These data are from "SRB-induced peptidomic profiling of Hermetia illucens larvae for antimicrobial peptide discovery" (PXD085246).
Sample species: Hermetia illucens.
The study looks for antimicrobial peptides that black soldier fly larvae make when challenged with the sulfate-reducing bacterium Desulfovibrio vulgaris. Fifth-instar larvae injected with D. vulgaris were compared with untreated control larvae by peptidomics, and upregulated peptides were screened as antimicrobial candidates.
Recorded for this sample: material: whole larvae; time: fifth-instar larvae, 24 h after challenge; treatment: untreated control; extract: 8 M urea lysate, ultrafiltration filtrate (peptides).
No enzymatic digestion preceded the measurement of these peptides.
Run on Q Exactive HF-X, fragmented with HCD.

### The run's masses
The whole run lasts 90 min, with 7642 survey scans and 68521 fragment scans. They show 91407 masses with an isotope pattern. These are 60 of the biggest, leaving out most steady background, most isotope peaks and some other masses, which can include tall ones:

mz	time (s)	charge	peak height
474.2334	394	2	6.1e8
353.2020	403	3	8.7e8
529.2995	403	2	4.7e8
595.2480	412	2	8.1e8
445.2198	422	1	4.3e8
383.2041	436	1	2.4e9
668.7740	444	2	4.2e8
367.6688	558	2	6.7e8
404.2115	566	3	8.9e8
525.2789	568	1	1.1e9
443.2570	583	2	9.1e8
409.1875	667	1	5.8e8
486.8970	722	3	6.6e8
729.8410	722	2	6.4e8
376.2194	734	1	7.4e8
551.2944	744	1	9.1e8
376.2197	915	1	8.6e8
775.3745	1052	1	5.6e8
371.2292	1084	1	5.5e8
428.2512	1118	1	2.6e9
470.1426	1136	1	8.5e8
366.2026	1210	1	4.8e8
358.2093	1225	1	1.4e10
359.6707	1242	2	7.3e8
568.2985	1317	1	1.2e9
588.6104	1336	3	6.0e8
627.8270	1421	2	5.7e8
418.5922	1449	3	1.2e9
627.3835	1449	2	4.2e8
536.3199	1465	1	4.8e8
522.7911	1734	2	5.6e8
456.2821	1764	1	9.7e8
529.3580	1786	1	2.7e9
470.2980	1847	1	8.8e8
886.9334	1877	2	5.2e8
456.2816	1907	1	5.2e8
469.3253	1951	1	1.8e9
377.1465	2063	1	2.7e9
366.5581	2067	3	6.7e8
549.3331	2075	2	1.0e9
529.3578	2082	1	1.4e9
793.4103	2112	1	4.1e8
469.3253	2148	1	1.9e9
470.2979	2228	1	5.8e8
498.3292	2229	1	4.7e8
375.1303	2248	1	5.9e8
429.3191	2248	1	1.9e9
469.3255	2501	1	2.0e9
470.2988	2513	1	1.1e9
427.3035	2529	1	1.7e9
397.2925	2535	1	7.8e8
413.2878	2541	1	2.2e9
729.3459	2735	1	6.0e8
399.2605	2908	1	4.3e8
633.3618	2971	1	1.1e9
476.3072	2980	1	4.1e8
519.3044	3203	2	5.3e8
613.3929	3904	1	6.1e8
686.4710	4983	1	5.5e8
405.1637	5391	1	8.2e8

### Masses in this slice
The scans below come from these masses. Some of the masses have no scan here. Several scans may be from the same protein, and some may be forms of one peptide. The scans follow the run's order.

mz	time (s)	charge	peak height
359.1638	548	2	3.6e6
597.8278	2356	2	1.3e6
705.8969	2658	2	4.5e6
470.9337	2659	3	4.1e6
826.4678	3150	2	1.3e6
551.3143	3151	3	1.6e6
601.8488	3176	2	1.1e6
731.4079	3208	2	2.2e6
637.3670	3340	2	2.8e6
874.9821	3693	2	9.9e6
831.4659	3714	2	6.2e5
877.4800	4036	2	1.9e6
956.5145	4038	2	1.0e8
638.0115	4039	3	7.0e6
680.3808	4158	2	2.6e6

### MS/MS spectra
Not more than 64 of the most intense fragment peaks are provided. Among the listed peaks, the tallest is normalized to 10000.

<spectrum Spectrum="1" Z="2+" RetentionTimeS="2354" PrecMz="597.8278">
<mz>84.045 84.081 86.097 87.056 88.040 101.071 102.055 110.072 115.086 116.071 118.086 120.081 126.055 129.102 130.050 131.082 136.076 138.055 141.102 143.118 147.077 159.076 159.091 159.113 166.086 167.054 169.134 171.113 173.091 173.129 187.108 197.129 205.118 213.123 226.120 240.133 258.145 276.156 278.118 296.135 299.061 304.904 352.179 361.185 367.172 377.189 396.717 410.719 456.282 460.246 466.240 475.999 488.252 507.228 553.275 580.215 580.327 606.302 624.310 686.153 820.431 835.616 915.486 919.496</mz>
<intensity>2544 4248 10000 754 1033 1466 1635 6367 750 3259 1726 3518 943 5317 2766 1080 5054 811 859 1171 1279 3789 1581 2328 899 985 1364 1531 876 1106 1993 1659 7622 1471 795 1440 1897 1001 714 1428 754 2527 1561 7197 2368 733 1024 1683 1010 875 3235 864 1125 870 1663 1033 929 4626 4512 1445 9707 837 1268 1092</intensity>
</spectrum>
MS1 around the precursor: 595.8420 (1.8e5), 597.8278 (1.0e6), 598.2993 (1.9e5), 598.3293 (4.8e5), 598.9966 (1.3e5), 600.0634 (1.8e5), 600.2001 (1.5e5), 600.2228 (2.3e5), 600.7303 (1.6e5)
Best hit: SAHAVSAPVVASV
Assignment confidence: 99%
Close rivals: n/a
Protein: Cuticle protein 16.5 (HERILL_LOCUS4015, A0A7R8YSQ4)
Assignments: {"immonium H": 110.072, "y1": 118.086, "a2": 131.082, "internal AV-CO": 143.118, "b2": 159.076, "internal PV-CO": 169.134, "internal AV": 171.113, "y2-H2O": 187.108, "internal PV": 197.129, "y2": 205.118, "y3-H2O": 258.145, "y3": 276.156, "b3": 296.135, "b8-H2O^2": 352.179, "b8^2": 361.185, "b4": 367.172, "b9^2": 410.719, "y5-H2O": 456.282, "b5": 466.240, "b6": 553.275, "b7-H2O": 606.302, "b7": 624.310, "b9": 820.431, "b10": 919.496}

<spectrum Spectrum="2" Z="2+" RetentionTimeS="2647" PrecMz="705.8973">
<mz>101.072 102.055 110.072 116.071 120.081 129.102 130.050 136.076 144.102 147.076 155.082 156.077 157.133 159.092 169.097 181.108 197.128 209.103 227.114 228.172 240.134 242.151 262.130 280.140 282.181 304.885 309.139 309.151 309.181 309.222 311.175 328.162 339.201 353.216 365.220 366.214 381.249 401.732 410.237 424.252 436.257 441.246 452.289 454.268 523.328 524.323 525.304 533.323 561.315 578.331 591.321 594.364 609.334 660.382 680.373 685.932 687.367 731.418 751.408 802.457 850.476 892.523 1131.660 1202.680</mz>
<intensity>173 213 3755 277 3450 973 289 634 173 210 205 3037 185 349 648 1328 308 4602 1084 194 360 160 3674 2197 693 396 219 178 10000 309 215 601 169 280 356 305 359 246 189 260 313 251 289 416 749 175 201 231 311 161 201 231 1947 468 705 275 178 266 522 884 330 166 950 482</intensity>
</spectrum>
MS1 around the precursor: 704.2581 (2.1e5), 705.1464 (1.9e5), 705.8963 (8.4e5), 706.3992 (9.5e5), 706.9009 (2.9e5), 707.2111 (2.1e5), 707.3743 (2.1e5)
Best hit: HAAPALVAAPALTAH
Assignment confidence: 99%
Close rivals: n/a
Protein: Cuticle protein 16.5 (HERILL_LOCUS4015, A0A7R8YSQ4)
Assignments: {"immonium H": 110.072, "y1": 156.077, "internal AP": 169.097, "a2": 181.108, "b2": 209.103, "y2": 227.114, "internal AAP": 240.134, "internal VAA": 242.151, "b3-H2O": 262.130, "b3": 280.140, "internal PAL": 282.181, "y3": 328.162, "internal VAAP": 339.201, "internal APAL": 353.216, "b8^2": 366.214, "internal PALV": 381.249, "b9^2": 401.732, "y4": 441.246, "internal PALVA": 452.289, "internal PALTA": 454.268, "a6": 533.323, "b6": 561.315, "y6-H2O": 591.321, "y6": 609.334, "b7": 660.382, "y7": 680.373, "b8": 731.418, "y8": 751.408, "b9": 802.457, "y9": 850.476, "y12": 1131.660, "y13": 1202.680}

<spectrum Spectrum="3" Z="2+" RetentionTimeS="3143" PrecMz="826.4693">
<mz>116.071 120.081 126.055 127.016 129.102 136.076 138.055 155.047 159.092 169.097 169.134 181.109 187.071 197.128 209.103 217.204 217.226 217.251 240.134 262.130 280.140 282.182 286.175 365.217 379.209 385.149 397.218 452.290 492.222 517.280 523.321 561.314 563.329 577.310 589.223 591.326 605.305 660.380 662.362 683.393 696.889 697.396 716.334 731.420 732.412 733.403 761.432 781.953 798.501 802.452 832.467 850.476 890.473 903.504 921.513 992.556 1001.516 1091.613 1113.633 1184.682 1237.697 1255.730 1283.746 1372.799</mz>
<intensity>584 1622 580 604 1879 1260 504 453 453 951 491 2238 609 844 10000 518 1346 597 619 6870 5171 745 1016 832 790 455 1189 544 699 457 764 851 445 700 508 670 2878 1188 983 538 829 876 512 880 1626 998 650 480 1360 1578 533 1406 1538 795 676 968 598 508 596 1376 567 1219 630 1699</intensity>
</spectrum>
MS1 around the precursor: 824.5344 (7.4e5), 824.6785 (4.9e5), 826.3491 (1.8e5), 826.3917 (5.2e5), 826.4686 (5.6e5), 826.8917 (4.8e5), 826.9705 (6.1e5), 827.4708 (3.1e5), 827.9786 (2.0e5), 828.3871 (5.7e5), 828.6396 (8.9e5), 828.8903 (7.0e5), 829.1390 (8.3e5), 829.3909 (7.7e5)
Compared with scan 2, this peptide measures about 241.14 Da heavier. Shared peaks include that scan's b2, b3, b6, b7, b8 and b9. Moved by the same mass: that scan's y1 to 397.218 (y4 here), y6 to 850.476 (y9 here), y7 to 921.513 (y10 here), y8 to 992.556 (y11 here), y9 to 1091.613 (y12 here).
Best hit: HAAPALVAAPALTAHAVA
Assignment confidence: 99%
Close rivals: n/a
Protein: Cuticle protein 16.5 (HERILL_LOCUS4015, A0A7R8YSQ4)
Assignments: {"internal AP": 169.097, "a2": 181.109, "b2": 209.103, "internal AAP": 240.134, "b3-H2O": 262.130, "b3": 280.140, "internal PAL": 282.182, "internal ALT": 286.175, "y4-H2O": 379.209, "y4": 397.218, "internal PALVA": 452.290, "internal PALVAA": 523.321, "b6": 561.314, "internal PALTAH": 591.326, "b7": 660.380, "b15^2": 696.889, "b15^2 isotope": 697.396, "b8": 731.420, "b16^2": 732.412, "b17^2": 781.953, "b9": 802.452, "y9-H2O": 832.467, "y9": 850.476, "y10-H2O": 903.504, "y10": 921.513, "y11": 992.556, "y12": 1091.613, "b13": 1184.682, "b14-H2O": 1237.697, "b14": 1255.730, "y15": 1372.799}

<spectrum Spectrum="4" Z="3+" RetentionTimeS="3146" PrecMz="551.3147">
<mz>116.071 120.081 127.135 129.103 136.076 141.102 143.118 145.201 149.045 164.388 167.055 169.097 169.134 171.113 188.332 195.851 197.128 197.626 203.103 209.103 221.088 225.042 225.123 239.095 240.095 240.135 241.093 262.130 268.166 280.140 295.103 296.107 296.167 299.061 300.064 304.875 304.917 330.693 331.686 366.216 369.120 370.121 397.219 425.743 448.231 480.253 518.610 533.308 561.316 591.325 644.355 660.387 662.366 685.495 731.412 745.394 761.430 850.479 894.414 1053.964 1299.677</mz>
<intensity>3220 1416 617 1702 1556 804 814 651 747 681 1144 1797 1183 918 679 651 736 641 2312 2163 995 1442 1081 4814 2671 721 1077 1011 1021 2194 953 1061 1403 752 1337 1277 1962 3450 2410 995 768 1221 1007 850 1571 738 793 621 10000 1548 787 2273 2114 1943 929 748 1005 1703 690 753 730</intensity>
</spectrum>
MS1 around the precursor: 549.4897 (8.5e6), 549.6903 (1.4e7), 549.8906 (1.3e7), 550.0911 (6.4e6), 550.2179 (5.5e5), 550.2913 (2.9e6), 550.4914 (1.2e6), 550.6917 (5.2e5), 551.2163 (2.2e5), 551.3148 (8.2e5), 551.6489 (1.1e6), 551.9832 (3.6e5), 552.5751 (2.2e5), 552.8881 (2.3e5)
The same neutral mass as scan 3, at another charge and at about the same time. The peaks in common include scan 3's b2, b3, b6, b7, b8, y4 and y9.
Best hit: HAAPALVAAPALTAHAVA
Assignment confidence: 90%
Close rivals: n/a
Protein: Cuticle protein 16.5 (HERILL_LOCUS4015, A0A7R8YSQ4)
Assignments: {"y2-H2O": 171.113, "b2": 209.103, "internal AAP": 240.135, "b3-H2O": 262.130, "b3": 280.140, "b7^2": 330.693, "b8^2": 366.216, "y4": 397.219, "y9^2": 425.743, "b5": 448.231, "b12-H2O^2": 533.308, "b6": 561.316, "internal PALTAH": 591.325, "b7": 660.387, "b8": 731.412, "y9": 850.479}

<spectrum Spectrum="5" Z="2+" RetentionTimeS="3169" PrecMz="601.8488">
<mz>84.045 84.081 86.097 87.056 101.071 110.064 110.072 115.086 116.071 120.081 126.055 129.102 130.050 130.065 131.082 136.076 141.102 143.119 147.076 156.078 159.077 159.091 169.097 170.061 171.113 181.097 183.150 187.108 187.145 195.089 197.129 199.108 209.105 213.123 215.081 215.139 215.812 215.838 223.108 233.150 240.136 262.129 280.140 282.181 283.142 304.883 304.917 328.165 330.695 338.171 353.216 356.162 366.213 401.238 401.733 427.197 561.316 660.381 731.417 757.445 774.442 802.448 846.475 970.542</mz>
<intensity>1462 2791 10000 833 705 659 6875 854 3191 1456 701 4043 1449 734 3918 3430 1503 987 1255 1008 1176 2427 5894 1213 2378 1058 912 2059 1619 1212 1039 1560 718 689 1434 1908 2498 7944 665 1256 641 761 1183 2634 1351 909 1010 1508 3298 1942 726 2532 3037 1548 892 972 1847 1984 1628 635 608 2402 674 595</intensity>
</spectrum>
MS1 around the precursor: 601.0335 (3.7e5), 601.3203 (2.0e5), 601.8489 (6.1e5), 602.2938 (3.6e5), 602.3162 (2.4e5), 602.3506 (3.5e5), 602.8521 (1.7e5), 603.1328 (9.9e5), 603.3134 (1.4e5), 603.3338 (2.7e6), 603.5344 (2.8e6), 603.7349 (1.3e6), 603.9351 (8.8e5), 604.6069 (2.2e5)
Compared with scan 2, this peptide measures about 208.10 Da lighter. Shared peaks include scan 2's b2, b3, b6, b7, b8, b8^2, b9 and b9^2. Moved by the same mass: scan 2's y4 to 233.150 (y2 here), y6 to 401.238 (y4 here).
Best hit: HAAPALVAAPALT
Assignment confidence: 95%
Close rivals: n/a
Protein: Cuticle protein 16.5 (HERILL_LOCUS4015, A0A7R8YSQ4)
Assignments: {"immonium L/I": 86.097, "immonium H": 110.072, "b2": 209.105, "y2-H2O": 215.139, "y2": 233.150, "internal AAP": 240.136, "b3-H2O": 262.129, "b3": 280.140, "internal PAL": 282.181, "b7^2": 330.695, "internal APAL": 353.216, "b8^2": 366.213, "y4": 401.238, "b9^2": 401.733, "b6": 561.316, "b7": 660.381, "b8": 731.417, "b9": 802.448, "b11": 970.542}

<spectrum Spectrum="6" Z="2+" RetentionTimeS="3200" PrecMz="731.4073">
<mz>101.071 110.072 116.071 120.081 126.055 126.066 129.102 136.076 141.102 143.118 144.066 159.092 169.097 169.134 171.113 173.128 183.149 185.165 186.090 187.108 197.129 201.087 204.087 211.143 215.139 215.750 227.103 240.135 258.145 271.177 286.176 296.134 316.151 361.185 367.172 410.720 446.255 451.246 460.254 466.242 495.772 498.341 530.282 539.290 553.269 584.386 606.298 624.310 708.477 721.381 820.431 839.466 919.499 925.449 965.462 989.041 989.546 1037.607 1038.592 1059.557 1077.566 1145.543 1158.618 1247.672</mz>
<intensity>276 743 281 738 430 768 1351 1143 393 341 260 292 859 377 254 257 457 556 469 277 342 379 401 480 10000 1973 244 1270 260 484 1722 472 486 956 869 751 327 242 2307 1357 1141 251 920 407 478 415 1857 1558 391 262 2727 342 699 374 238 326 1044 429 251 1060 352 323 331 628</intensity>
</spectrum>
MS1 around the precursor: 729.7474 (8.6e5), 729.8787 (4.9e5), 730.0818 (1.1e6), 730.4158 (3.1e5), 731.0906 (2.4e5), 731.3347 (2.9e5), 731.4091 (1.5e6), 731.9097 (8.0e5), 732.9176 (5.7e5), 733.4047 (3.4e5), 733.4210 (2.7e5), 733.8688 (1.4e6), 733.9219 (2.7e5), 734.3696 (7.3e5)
Compared with scan 1, the neutral mass is about 267.16 Da heavier. Recurring here: scan 1's b4, b5, b6, b7, b8^2, b9, b9^2 and b10.
Best hit: SAHAVSAPVVASVAPV
Assignment confidence: 99%
Close rivals: n/a
Protein: Cuticle protein 16.5 (HERILL_LOCUS4015, A0A7R8YSQ4)
Assignments: {"immonium H": 110.072, "internal AP-CO": 141.102, "internal AV-CO": 143.118, "internal AP": 169.097, "internal AV": 171.113, "internal VS": 187.108, "y2-H2O": 197.129, "y2": 215.139, "internal AVS-H2O": 240.135, "internal AVS": 258.145, "y3": 286.176, "b3": 296.134, "b8^2": 361.185, "b4": 367.172, "b9^2": 410.720, "b10-H2O^2": 451.246, "b10^2": 460.254, "b5": 466.242, "b11^2": 495.772, "b12-H2O^2": 530.282, "b12^2": 539.290, "b6": 553.269, "b7-H2O": 606.298, "b7": 624.310, "b9": 820.431, "b10": 919.499, "b12-H2O": 1059.557, "b12": 1077.566, "b13-H2O": 1158.618, "b14": 1247.672}

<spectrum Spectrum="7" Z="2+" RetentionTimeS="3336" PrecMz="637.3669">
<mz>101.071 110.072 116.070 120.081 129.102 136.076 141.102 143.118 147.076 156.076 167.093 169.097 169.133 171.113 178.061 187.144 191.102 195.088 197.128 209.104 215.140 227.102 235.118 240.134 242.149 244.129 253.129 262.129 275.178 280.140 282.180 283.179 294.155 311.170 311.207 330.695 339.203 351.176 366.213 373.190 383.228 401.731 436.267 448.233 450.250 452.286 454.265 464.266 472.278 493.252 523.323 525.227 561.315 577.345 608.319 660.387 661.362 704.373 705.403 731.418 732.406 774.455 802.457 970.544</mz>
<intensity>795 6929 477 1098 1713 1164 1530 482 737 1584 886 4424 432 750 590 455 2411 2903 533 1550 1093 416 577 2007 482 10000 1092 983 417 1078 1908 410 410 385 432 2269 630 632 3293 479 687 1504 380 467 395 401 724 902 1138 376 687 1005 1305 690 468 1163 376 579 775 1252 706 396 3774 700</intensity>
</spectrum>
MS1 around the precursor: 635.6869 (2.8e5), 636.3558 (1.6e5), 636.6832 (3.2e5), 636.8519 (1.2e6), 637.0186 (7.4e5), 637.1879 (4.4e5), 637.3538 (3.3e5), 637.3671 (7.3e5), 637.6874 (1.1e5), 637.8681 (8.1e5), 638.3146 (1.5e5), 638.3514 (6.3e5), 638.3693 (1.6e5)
Against scan 5, the neutral mass is about 71.04 Da heavier. Shared peaks include that scan's b6, b7, b7^2, b8, b8^2, b9, b9^2 and b11. Moved by the same mass: that scan's y4 to 472.278 (y5 here).
Best hit: HAAPALVAAPALTA
Assignment confidence: 99%
Close rivals: n/a
Protein: Cuticle protein 16.5 (HERILL_LOCUS4015, A0A7R8YSQ4)
Assignments: {"immonium H": 110.072, "y2": 191.102, "b2": 209.104, "internal AAP": 240.134, "internal VAA": 242.149, "b3-H2O": 262.129, "b3": 280.140, "internal PAL": 282.180, "internal AAPA": 311.170, "b7^2": 330.695, "internal VAAP": 339.203, "b8^2": 366.213, "internal PALT": 383.228, "b9^2": 401.731, "b5": 448.233, "internal PALVA": 452.286, "y5-H2O": 454.265, "y5": 472.278, "internal PALVAA": 523.323, "b6": 561.315, "b7": 660.387, "b8": 731.418, "b9": 802.457, "b11": 970.544}

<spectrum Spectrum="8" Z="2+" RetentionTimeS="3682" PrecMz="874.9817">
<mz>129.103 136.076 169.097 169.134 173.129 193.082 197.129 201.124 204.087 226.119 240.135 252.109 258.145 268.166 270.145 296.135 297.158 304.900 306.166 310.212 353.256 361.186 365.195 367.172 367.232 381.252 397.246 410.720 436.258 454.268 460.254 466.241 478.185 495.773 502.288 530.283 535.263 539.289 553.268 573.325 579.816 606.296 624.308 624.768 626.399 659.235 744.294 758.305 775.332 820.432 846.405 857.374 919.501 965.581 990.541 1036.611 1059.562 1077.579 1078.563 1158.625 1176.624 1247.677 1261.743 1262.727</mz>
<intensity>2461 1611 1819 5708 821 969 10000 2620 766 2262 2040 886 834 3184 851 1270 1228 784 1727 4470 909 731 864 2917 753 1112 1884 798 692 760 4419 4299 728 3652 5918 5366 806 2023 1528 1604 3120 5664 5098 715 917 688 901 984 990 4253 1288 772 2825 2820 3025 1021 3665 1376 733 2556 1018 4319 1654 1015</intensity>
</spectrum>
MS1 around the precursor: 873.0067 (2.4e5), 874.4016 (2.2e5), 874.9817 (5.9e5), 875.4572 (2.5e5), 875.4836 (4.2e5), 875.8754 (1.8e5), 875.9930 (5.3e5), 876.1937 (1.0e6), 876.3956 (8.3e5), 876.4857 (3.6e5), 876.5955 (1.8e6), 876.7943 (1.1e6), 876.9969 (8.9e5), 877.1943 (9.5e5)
Against scan 6, the neutral mass is about 287.15 Da heavier. Recurring here: that scan's b9, b9^2, b10, b10^2, b11^2, b12, b12^2 and b14. Moved by the same mass: that scan's y2 to 502.288 (y5 here), y3 to 573.325 (y6 here).
Best hit: SAHAVSAPVVASVAPVISS
Assignment confidence: 99%
Close rivals: n/a
Protein: Cuticle protein 16.5 (HERILL_LOCUS4015, A0A7R8YSQ4)
Assignments: {"internal AP": 169.097, "internal PV-CO": 169.134, "internal IS-CO": 173.129, "y2": 193.082, "internal PV": 197.129, "internal IS": 201.124, "internal AVS-H2O": 240.135, "internal AVS": 258.145, "internal APV": 268.166, "b3": 296.135, "y3": 306.166, "internal PVI": 310.212, "b4": 367.172, "internal APVV": 367.232, "internal APVI": 381.252, "internal PVIS": 397.246, "b9^2": 410.720, "internal PVVAS": 454.268, "b10^2": 460.254, "b5": 466.241, "b11^2": 495.773, "y5": 502.288, "b12-H2O^2": 530.283, "b6-H2O": 535.263, "b12^2": 539.289, "b6": 553.268, "y6": 573.325, "b13-H2O^2": 579.816, "b7-H2O": 606.296, "b7": 624.308, "b9": 820.432, "b10": 919.501, "b11": 990.541, "b12-H2O": 1059.562, "b12": 1077.579, "b13-H2O": 1158.625, "b14": 1247.677}

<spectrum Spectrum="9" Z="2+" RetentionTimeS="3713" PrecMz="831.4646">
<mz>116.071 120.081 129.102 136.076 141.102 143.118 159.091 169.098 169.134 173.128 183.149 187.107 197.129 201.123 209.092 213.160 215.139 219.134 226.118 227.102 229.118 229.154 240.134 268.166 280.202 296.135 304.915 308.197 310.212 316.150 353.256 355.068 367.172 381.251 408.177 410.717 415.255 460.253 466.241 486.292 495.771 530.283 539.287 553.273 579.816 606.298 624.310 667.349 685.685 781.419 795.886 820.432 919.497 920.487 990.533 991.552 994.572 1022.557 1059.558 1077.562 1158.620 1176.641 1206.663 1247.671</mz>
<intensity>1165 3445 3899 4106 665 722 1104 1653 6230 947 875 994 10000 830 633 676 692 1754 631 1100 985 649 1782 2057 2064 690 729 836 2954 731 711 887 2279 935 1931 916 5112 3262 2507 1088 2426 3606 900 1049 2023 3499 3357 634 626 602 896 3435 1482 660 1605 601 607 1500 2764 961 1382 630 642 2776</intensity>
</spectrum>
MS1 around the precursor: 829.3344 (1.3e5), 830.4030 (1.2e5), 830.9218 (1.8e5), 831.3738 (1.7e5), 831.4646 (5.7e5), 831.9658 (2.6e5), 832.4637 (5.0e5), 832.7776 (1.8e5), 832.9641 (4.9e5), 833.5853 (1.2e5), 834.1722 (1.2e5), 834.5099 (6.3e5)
Relative to scan 8, the neutral mass is about 87.03 Da lighter. Recurring here: scan 8's b9^2, b10, b10^2, b11, b11^2, b12, b12^2 and b14. Shifted by that mass: that scan's y3 to 219.134 (y2 here), y5 to 415.255 (y4 here), y6 to 486.292 (y5 here).
Best hit: SAHAVSAPVVASVAPVIS
Assignment confidence: 99%
Close rivals: n/a
Protein: Cuticle protein 16.5 (HERILL_LOCUS4015, A0A7R8YSQ4)
Assignments: {"internal AP-CO": 141.102, "internal AP": 169.098, "internal PV-CO": 169.134, "internal VS": 187.107, "internal PV": 197.129, "y2-H2O": 201.123, "internal VI": 213.160, "y2": 219.134, "internal APV": 268.166, "b3": 296.135, "internal PVI": 310.212, "b4": 367.172, "internal APVI": 381.251, "b9^2": 410.717, "y4": 415.255, "b10^2": 460.253, "b5": 466.241, "y5": 486.292, "b11^2": 495.771, "b12-H2O^2": 530.283, "b12^2": 539.287, "b6": 553.273, "b13-H2O^2": 579.816, "b7-H2O": 606.298, "b7": 624.310, "b9": 820.432, "b10": 919.497, "b11": 990.533, "b12-H2O": 1059.558, "b12": 1077.562, "b13-H2O": 1158.620, "b13": 1176.641, "b14": 1247.671}

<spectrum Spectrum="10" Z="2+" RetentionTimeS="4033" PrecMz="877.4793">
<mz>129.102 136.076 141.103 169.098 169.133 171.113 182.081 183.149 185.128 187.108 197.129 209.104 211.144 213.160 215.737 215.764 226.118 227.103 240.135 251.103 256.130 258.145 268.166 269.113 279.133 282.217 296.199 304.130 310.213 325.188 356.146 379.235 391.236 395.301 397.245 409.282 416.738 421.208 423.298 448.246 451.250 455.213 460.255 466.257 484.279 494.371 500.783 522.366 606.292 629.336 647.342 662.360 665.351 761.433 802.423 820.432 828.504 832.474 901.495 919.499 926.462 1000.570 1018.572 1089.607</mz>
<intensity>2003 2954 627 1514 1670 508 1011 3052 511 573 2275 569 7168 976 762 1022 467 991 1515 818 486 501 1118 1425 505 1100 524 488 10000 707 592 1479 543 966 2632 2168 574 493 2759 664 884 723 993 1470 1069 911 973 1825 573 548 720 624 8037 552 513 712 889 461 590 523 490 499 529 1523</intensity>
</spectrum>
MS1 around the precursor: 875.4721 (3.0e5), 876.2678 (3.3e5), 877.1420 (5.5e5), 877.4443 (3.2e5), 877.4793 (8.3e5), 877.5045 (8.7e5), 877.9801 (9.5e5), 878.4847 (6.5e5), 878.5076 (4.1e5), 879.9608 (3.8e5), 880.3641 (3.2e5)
Best hit: HAVSAPVVASVAPVISSY
Assignment confidence: 99%
Close rivals: n/a
Protein: Cuticle protein 16.5 (HERILL_LOCUS4015, A0A7R8YSQ4)
Assignments: {"immonium Y": 136.076, "y1": 182.081, "b2": 209.104, "internal AVS-H2O": 240.135, "y2-H2O": 251.103, "internal SAP": 256.130, "internal AVS": 258.145, "internal APV": 268.166, "y2": 269.113, "internal PVV": 296.199, "internal PVI": 310.213, "y3": 356.146, "internal PVIS": 397.245, "b9^2": 416.738, "b10-H2O^2": 451.250, "b10^2": 460.255, "internal PVISS": 484.279, "b11-H2O^2": 500.783, "y6-H2O": 647.342, "b7": 662.360, "y6": 665.351, "b8": 761.433, "b9": 832.474, "b10-H2O": 901.495, "b10": 919.499, "b11": 1018.572, "b12": 1089.607}

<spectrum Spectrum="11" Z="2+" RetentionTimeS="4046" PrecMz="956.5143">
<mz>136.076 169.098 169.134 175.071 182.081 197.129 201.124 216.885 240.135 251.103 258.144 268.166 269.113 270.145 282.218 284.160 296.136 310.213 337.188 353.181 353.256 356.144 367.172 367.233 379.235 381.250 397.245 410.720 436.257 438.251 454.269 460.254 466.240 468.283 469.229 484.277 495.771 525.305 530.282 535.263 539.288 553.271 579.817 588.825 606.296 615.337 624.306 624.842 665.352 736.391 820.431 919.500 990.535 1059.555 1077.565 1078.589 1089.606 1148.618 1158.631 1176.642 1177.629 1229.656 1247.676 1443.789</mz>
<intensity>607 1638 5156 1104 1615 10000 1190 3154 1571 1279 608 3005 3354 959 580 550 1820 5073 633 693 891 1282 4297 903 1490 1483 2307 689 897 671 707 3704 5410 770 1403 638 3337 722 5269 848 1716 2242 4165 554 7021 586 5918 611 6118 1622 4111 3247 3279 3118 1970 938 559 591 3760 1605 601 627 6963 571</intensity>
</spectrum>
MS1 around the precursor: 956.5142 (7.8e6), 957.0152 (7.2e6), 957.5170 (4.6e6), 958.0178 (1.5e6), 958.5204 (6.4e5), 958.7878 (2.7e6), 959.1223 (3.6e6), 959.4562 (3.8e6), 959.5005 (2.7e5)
Against scan 10, this peptide measures about 158.07 Da heavier. The peaks in common include scan 10's y1, y2, y3 and y6. Shifted by that mass, divided by the ion's charge: that scan's b2 to 367.172 (b4 here), b7 to 820.431 (b9 here), b8 to 919.500 (b10 here), b9 to 990.535 (b11 here), b9^2 to 495.771 (b11^2 here).
Best hit: SAHAVSAPVVASVAPVISSY
Assignment confidence: 99%
Close rivals: n/a
Protein: Cuticle protein 16.5 (HERILL_LOCUS4015, A0A7R8YSQ4)
Assignments: {"immonium Y": 136.076, "internal AP": 169.098, "internal PV-CO": 169.134, "internal SS": 175.071, "y1": 182.081, "internal PV": 197.129, "internal IS": 201.124, "internal AVS-H2O": 240.135, "y2-H2O": 251.103, "internal AVS": 258.144, "internal APV": 268.166, "y2": 269.113, "b3": 296.136, "internal PVI": 310.213, "y3": 356.144, "b4": 367.172, "internal APVV": 367.233, "internal APVI": 381.250, "internal PVIS": 397.245, "internal PVVAS": 454.269, "b10^2": 460.254, "b5": 466.240, "y4": 469.229, "internal PVISS": 484.277, "b11^2": 495.771, "b12-H2O^2": 530.282, "b6-H2O": 535.263, "b12^2": 539.288, "b6": 553.271, "b13-H2O^2": 579.817, "b13^2": 588.825, "b7-H2O": 606.296, "b14-H2O^2": 615.337, "b7": 624.306, "y6": 665.352, "y7": 736.391, "b9": 820.431, "b10": 919.500, "b11": 990.535, "b12-H2O": 1059.555, "b12": 1077.565, "b13-H2O": 1158.631, "b13": 1176.642, "b14-H2O": 1229.656, "b14": 1247.676, "b16": 1443.789}

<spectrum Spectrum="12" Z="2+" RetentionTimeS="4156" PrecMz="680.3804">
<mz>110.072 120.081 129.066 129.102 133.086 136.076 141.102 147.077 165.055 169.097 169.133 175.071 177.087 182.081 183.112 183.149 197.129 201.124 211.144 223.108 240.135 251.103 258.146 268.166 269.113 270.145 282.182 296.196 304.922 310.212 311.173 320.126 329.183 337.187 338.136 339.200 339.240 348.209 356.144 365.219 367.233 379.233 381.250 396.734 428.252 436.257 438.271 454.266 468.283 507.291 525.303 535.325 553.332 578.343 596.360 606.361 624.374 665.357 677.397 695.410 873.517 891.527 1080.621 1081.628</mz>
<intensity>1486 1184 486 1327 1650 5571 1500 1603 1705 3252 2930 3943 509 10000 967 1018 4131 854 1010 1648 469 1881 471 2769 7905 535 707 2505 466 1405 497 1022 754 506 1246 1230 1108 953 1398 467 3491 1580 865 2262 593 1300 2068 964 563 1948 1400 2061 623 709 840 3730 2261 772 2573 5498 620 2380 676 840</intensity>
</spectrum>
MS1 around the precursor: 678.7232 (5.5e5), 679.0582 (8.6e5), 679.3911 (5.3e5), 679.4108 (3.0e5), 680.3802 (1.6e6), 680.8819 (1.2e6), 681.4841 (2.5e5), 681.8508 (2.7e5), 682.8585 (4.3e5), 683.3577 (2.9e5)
Compared with scan 10, this peptide measures about 394.20 Da lighter. Shared peaks include scan 10's y1, y2, y3 and y6. Shifted by that mass: scan 10's b7 to 268.166 (b3 here), b8 to 367.233 (b4 here), b9 to 438.271 (b5 here), b10 to 525.303 (b6 here), b11 to 624.374 (b7 here).
Best hit: APVVASVAPVISSY
Assignment confidence: 99%
Close rivals: n/a
Protein: Cuticle protein 16.5 (HERILL_LOCUS4015, A0A7R8YSQ4)
Assignments: {"immonium Y": 136.076, "a2": 141.102, "internal SS-CO": 147.077, "b2": 169.097, "internal PV-CO": 169.133, "internal SS": 175.071, "y1": 182.081, "internal IS-H2O": 183.112, "internal PV": 197.129, "internal IS": 201.124, "internal VAS-H2O": 240.135, "y2-H2O": 251.103, "internal VAS": 258.146, "b3": 268.166, "y2": 269.113, "internal PVV": 296.196, "internal PVI": 310.212, "internal ASVA": 329.183, "y3-H2O": 338.136, "a4": 339.240, "y3": 356.144, "b4": 367.233, "internal APVI": 381.250, "b5": 438.271, "internal PVVAS": 454.266, "b6-H2O": 507.291, "b6": 525.303, "internal PVVASV": 553.332, "b7-H2O": 606.361, "b7": 624.374, "y6": 665.357, "b8-H2O": 677.397, "b8": 695.410, "b10-H2O": 873.517, "b10": 891.527}

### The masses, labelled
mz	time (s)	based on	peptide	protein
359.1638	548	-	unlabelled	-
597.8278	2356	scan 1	SAHAVSAPVVASV	Cuticle protein 16.5 (A0A7R8YSQ4)
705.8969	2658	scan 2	HAAPALVAAPALTAH	Cuticle protein 16.5 (A0A7R8YSQ4)
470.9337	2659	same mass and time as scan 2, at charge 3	HAAPALVAAPALTAH	Cuticle protein 16.5 (A0A7R8YSQ4)
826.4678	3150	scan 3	HAAPALVAAPALTAHAVA	Cuticle protein 16.5 (A0A7R8YSQ4)
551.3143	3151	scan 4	HAAPALVAAPALTAHAVA	Cuticle protein 16.5 (A0A7R8YSQ4)
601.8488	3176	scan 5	HAAPALVAAPALT	Cuticle protein 16.5 (A0A7R8YSQ4)
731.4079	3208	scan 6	SAHAVSAPVVASVAPV	Cuticle protein 16.5 (A0A7R8YSQ4)
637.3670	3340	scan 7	HAAPALVAAPALTA	Cuticle protein 16.5 (A0A7R8YSQ4)
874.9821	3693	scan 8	SAHAVSAPVVASVAPVISS	Cuticle protein 16.5 (A0A7R8YSQ4)
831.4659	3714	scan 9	SAHAVSAPVVASVAPVIS	Cuticle protein 16.5 (A0A7R8YSQ4)
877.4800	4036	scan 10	HAVSAPVVASVAPVISSY	Cuticle protein 16.5 (A0A7R8YSQ4)
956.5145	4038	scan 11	SAHAVSAPVVASVAPVISSY	Cuticle protein 16.5 (A0A7R8YSQ4)
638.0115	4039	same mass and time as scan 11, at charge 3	SAHAVSAPVVASVAPVISSY	Cuticle protein 16.5 (A0A7R8YSQ4)
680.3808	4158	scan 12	APVVASVAPVISSY	Cuticle protein 16.5 (A0A7R8YSQ4)

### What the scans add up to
- Scans 1, 2, 3, 4, 5, 6, 7, 8, 9, 10, 11 and 12: 11 peptides of Cuticle protein 16.5 (HERILL_LOCUS4015, A0A7R8YSQ4). These scans cover residues 72-109 of its 146 residues.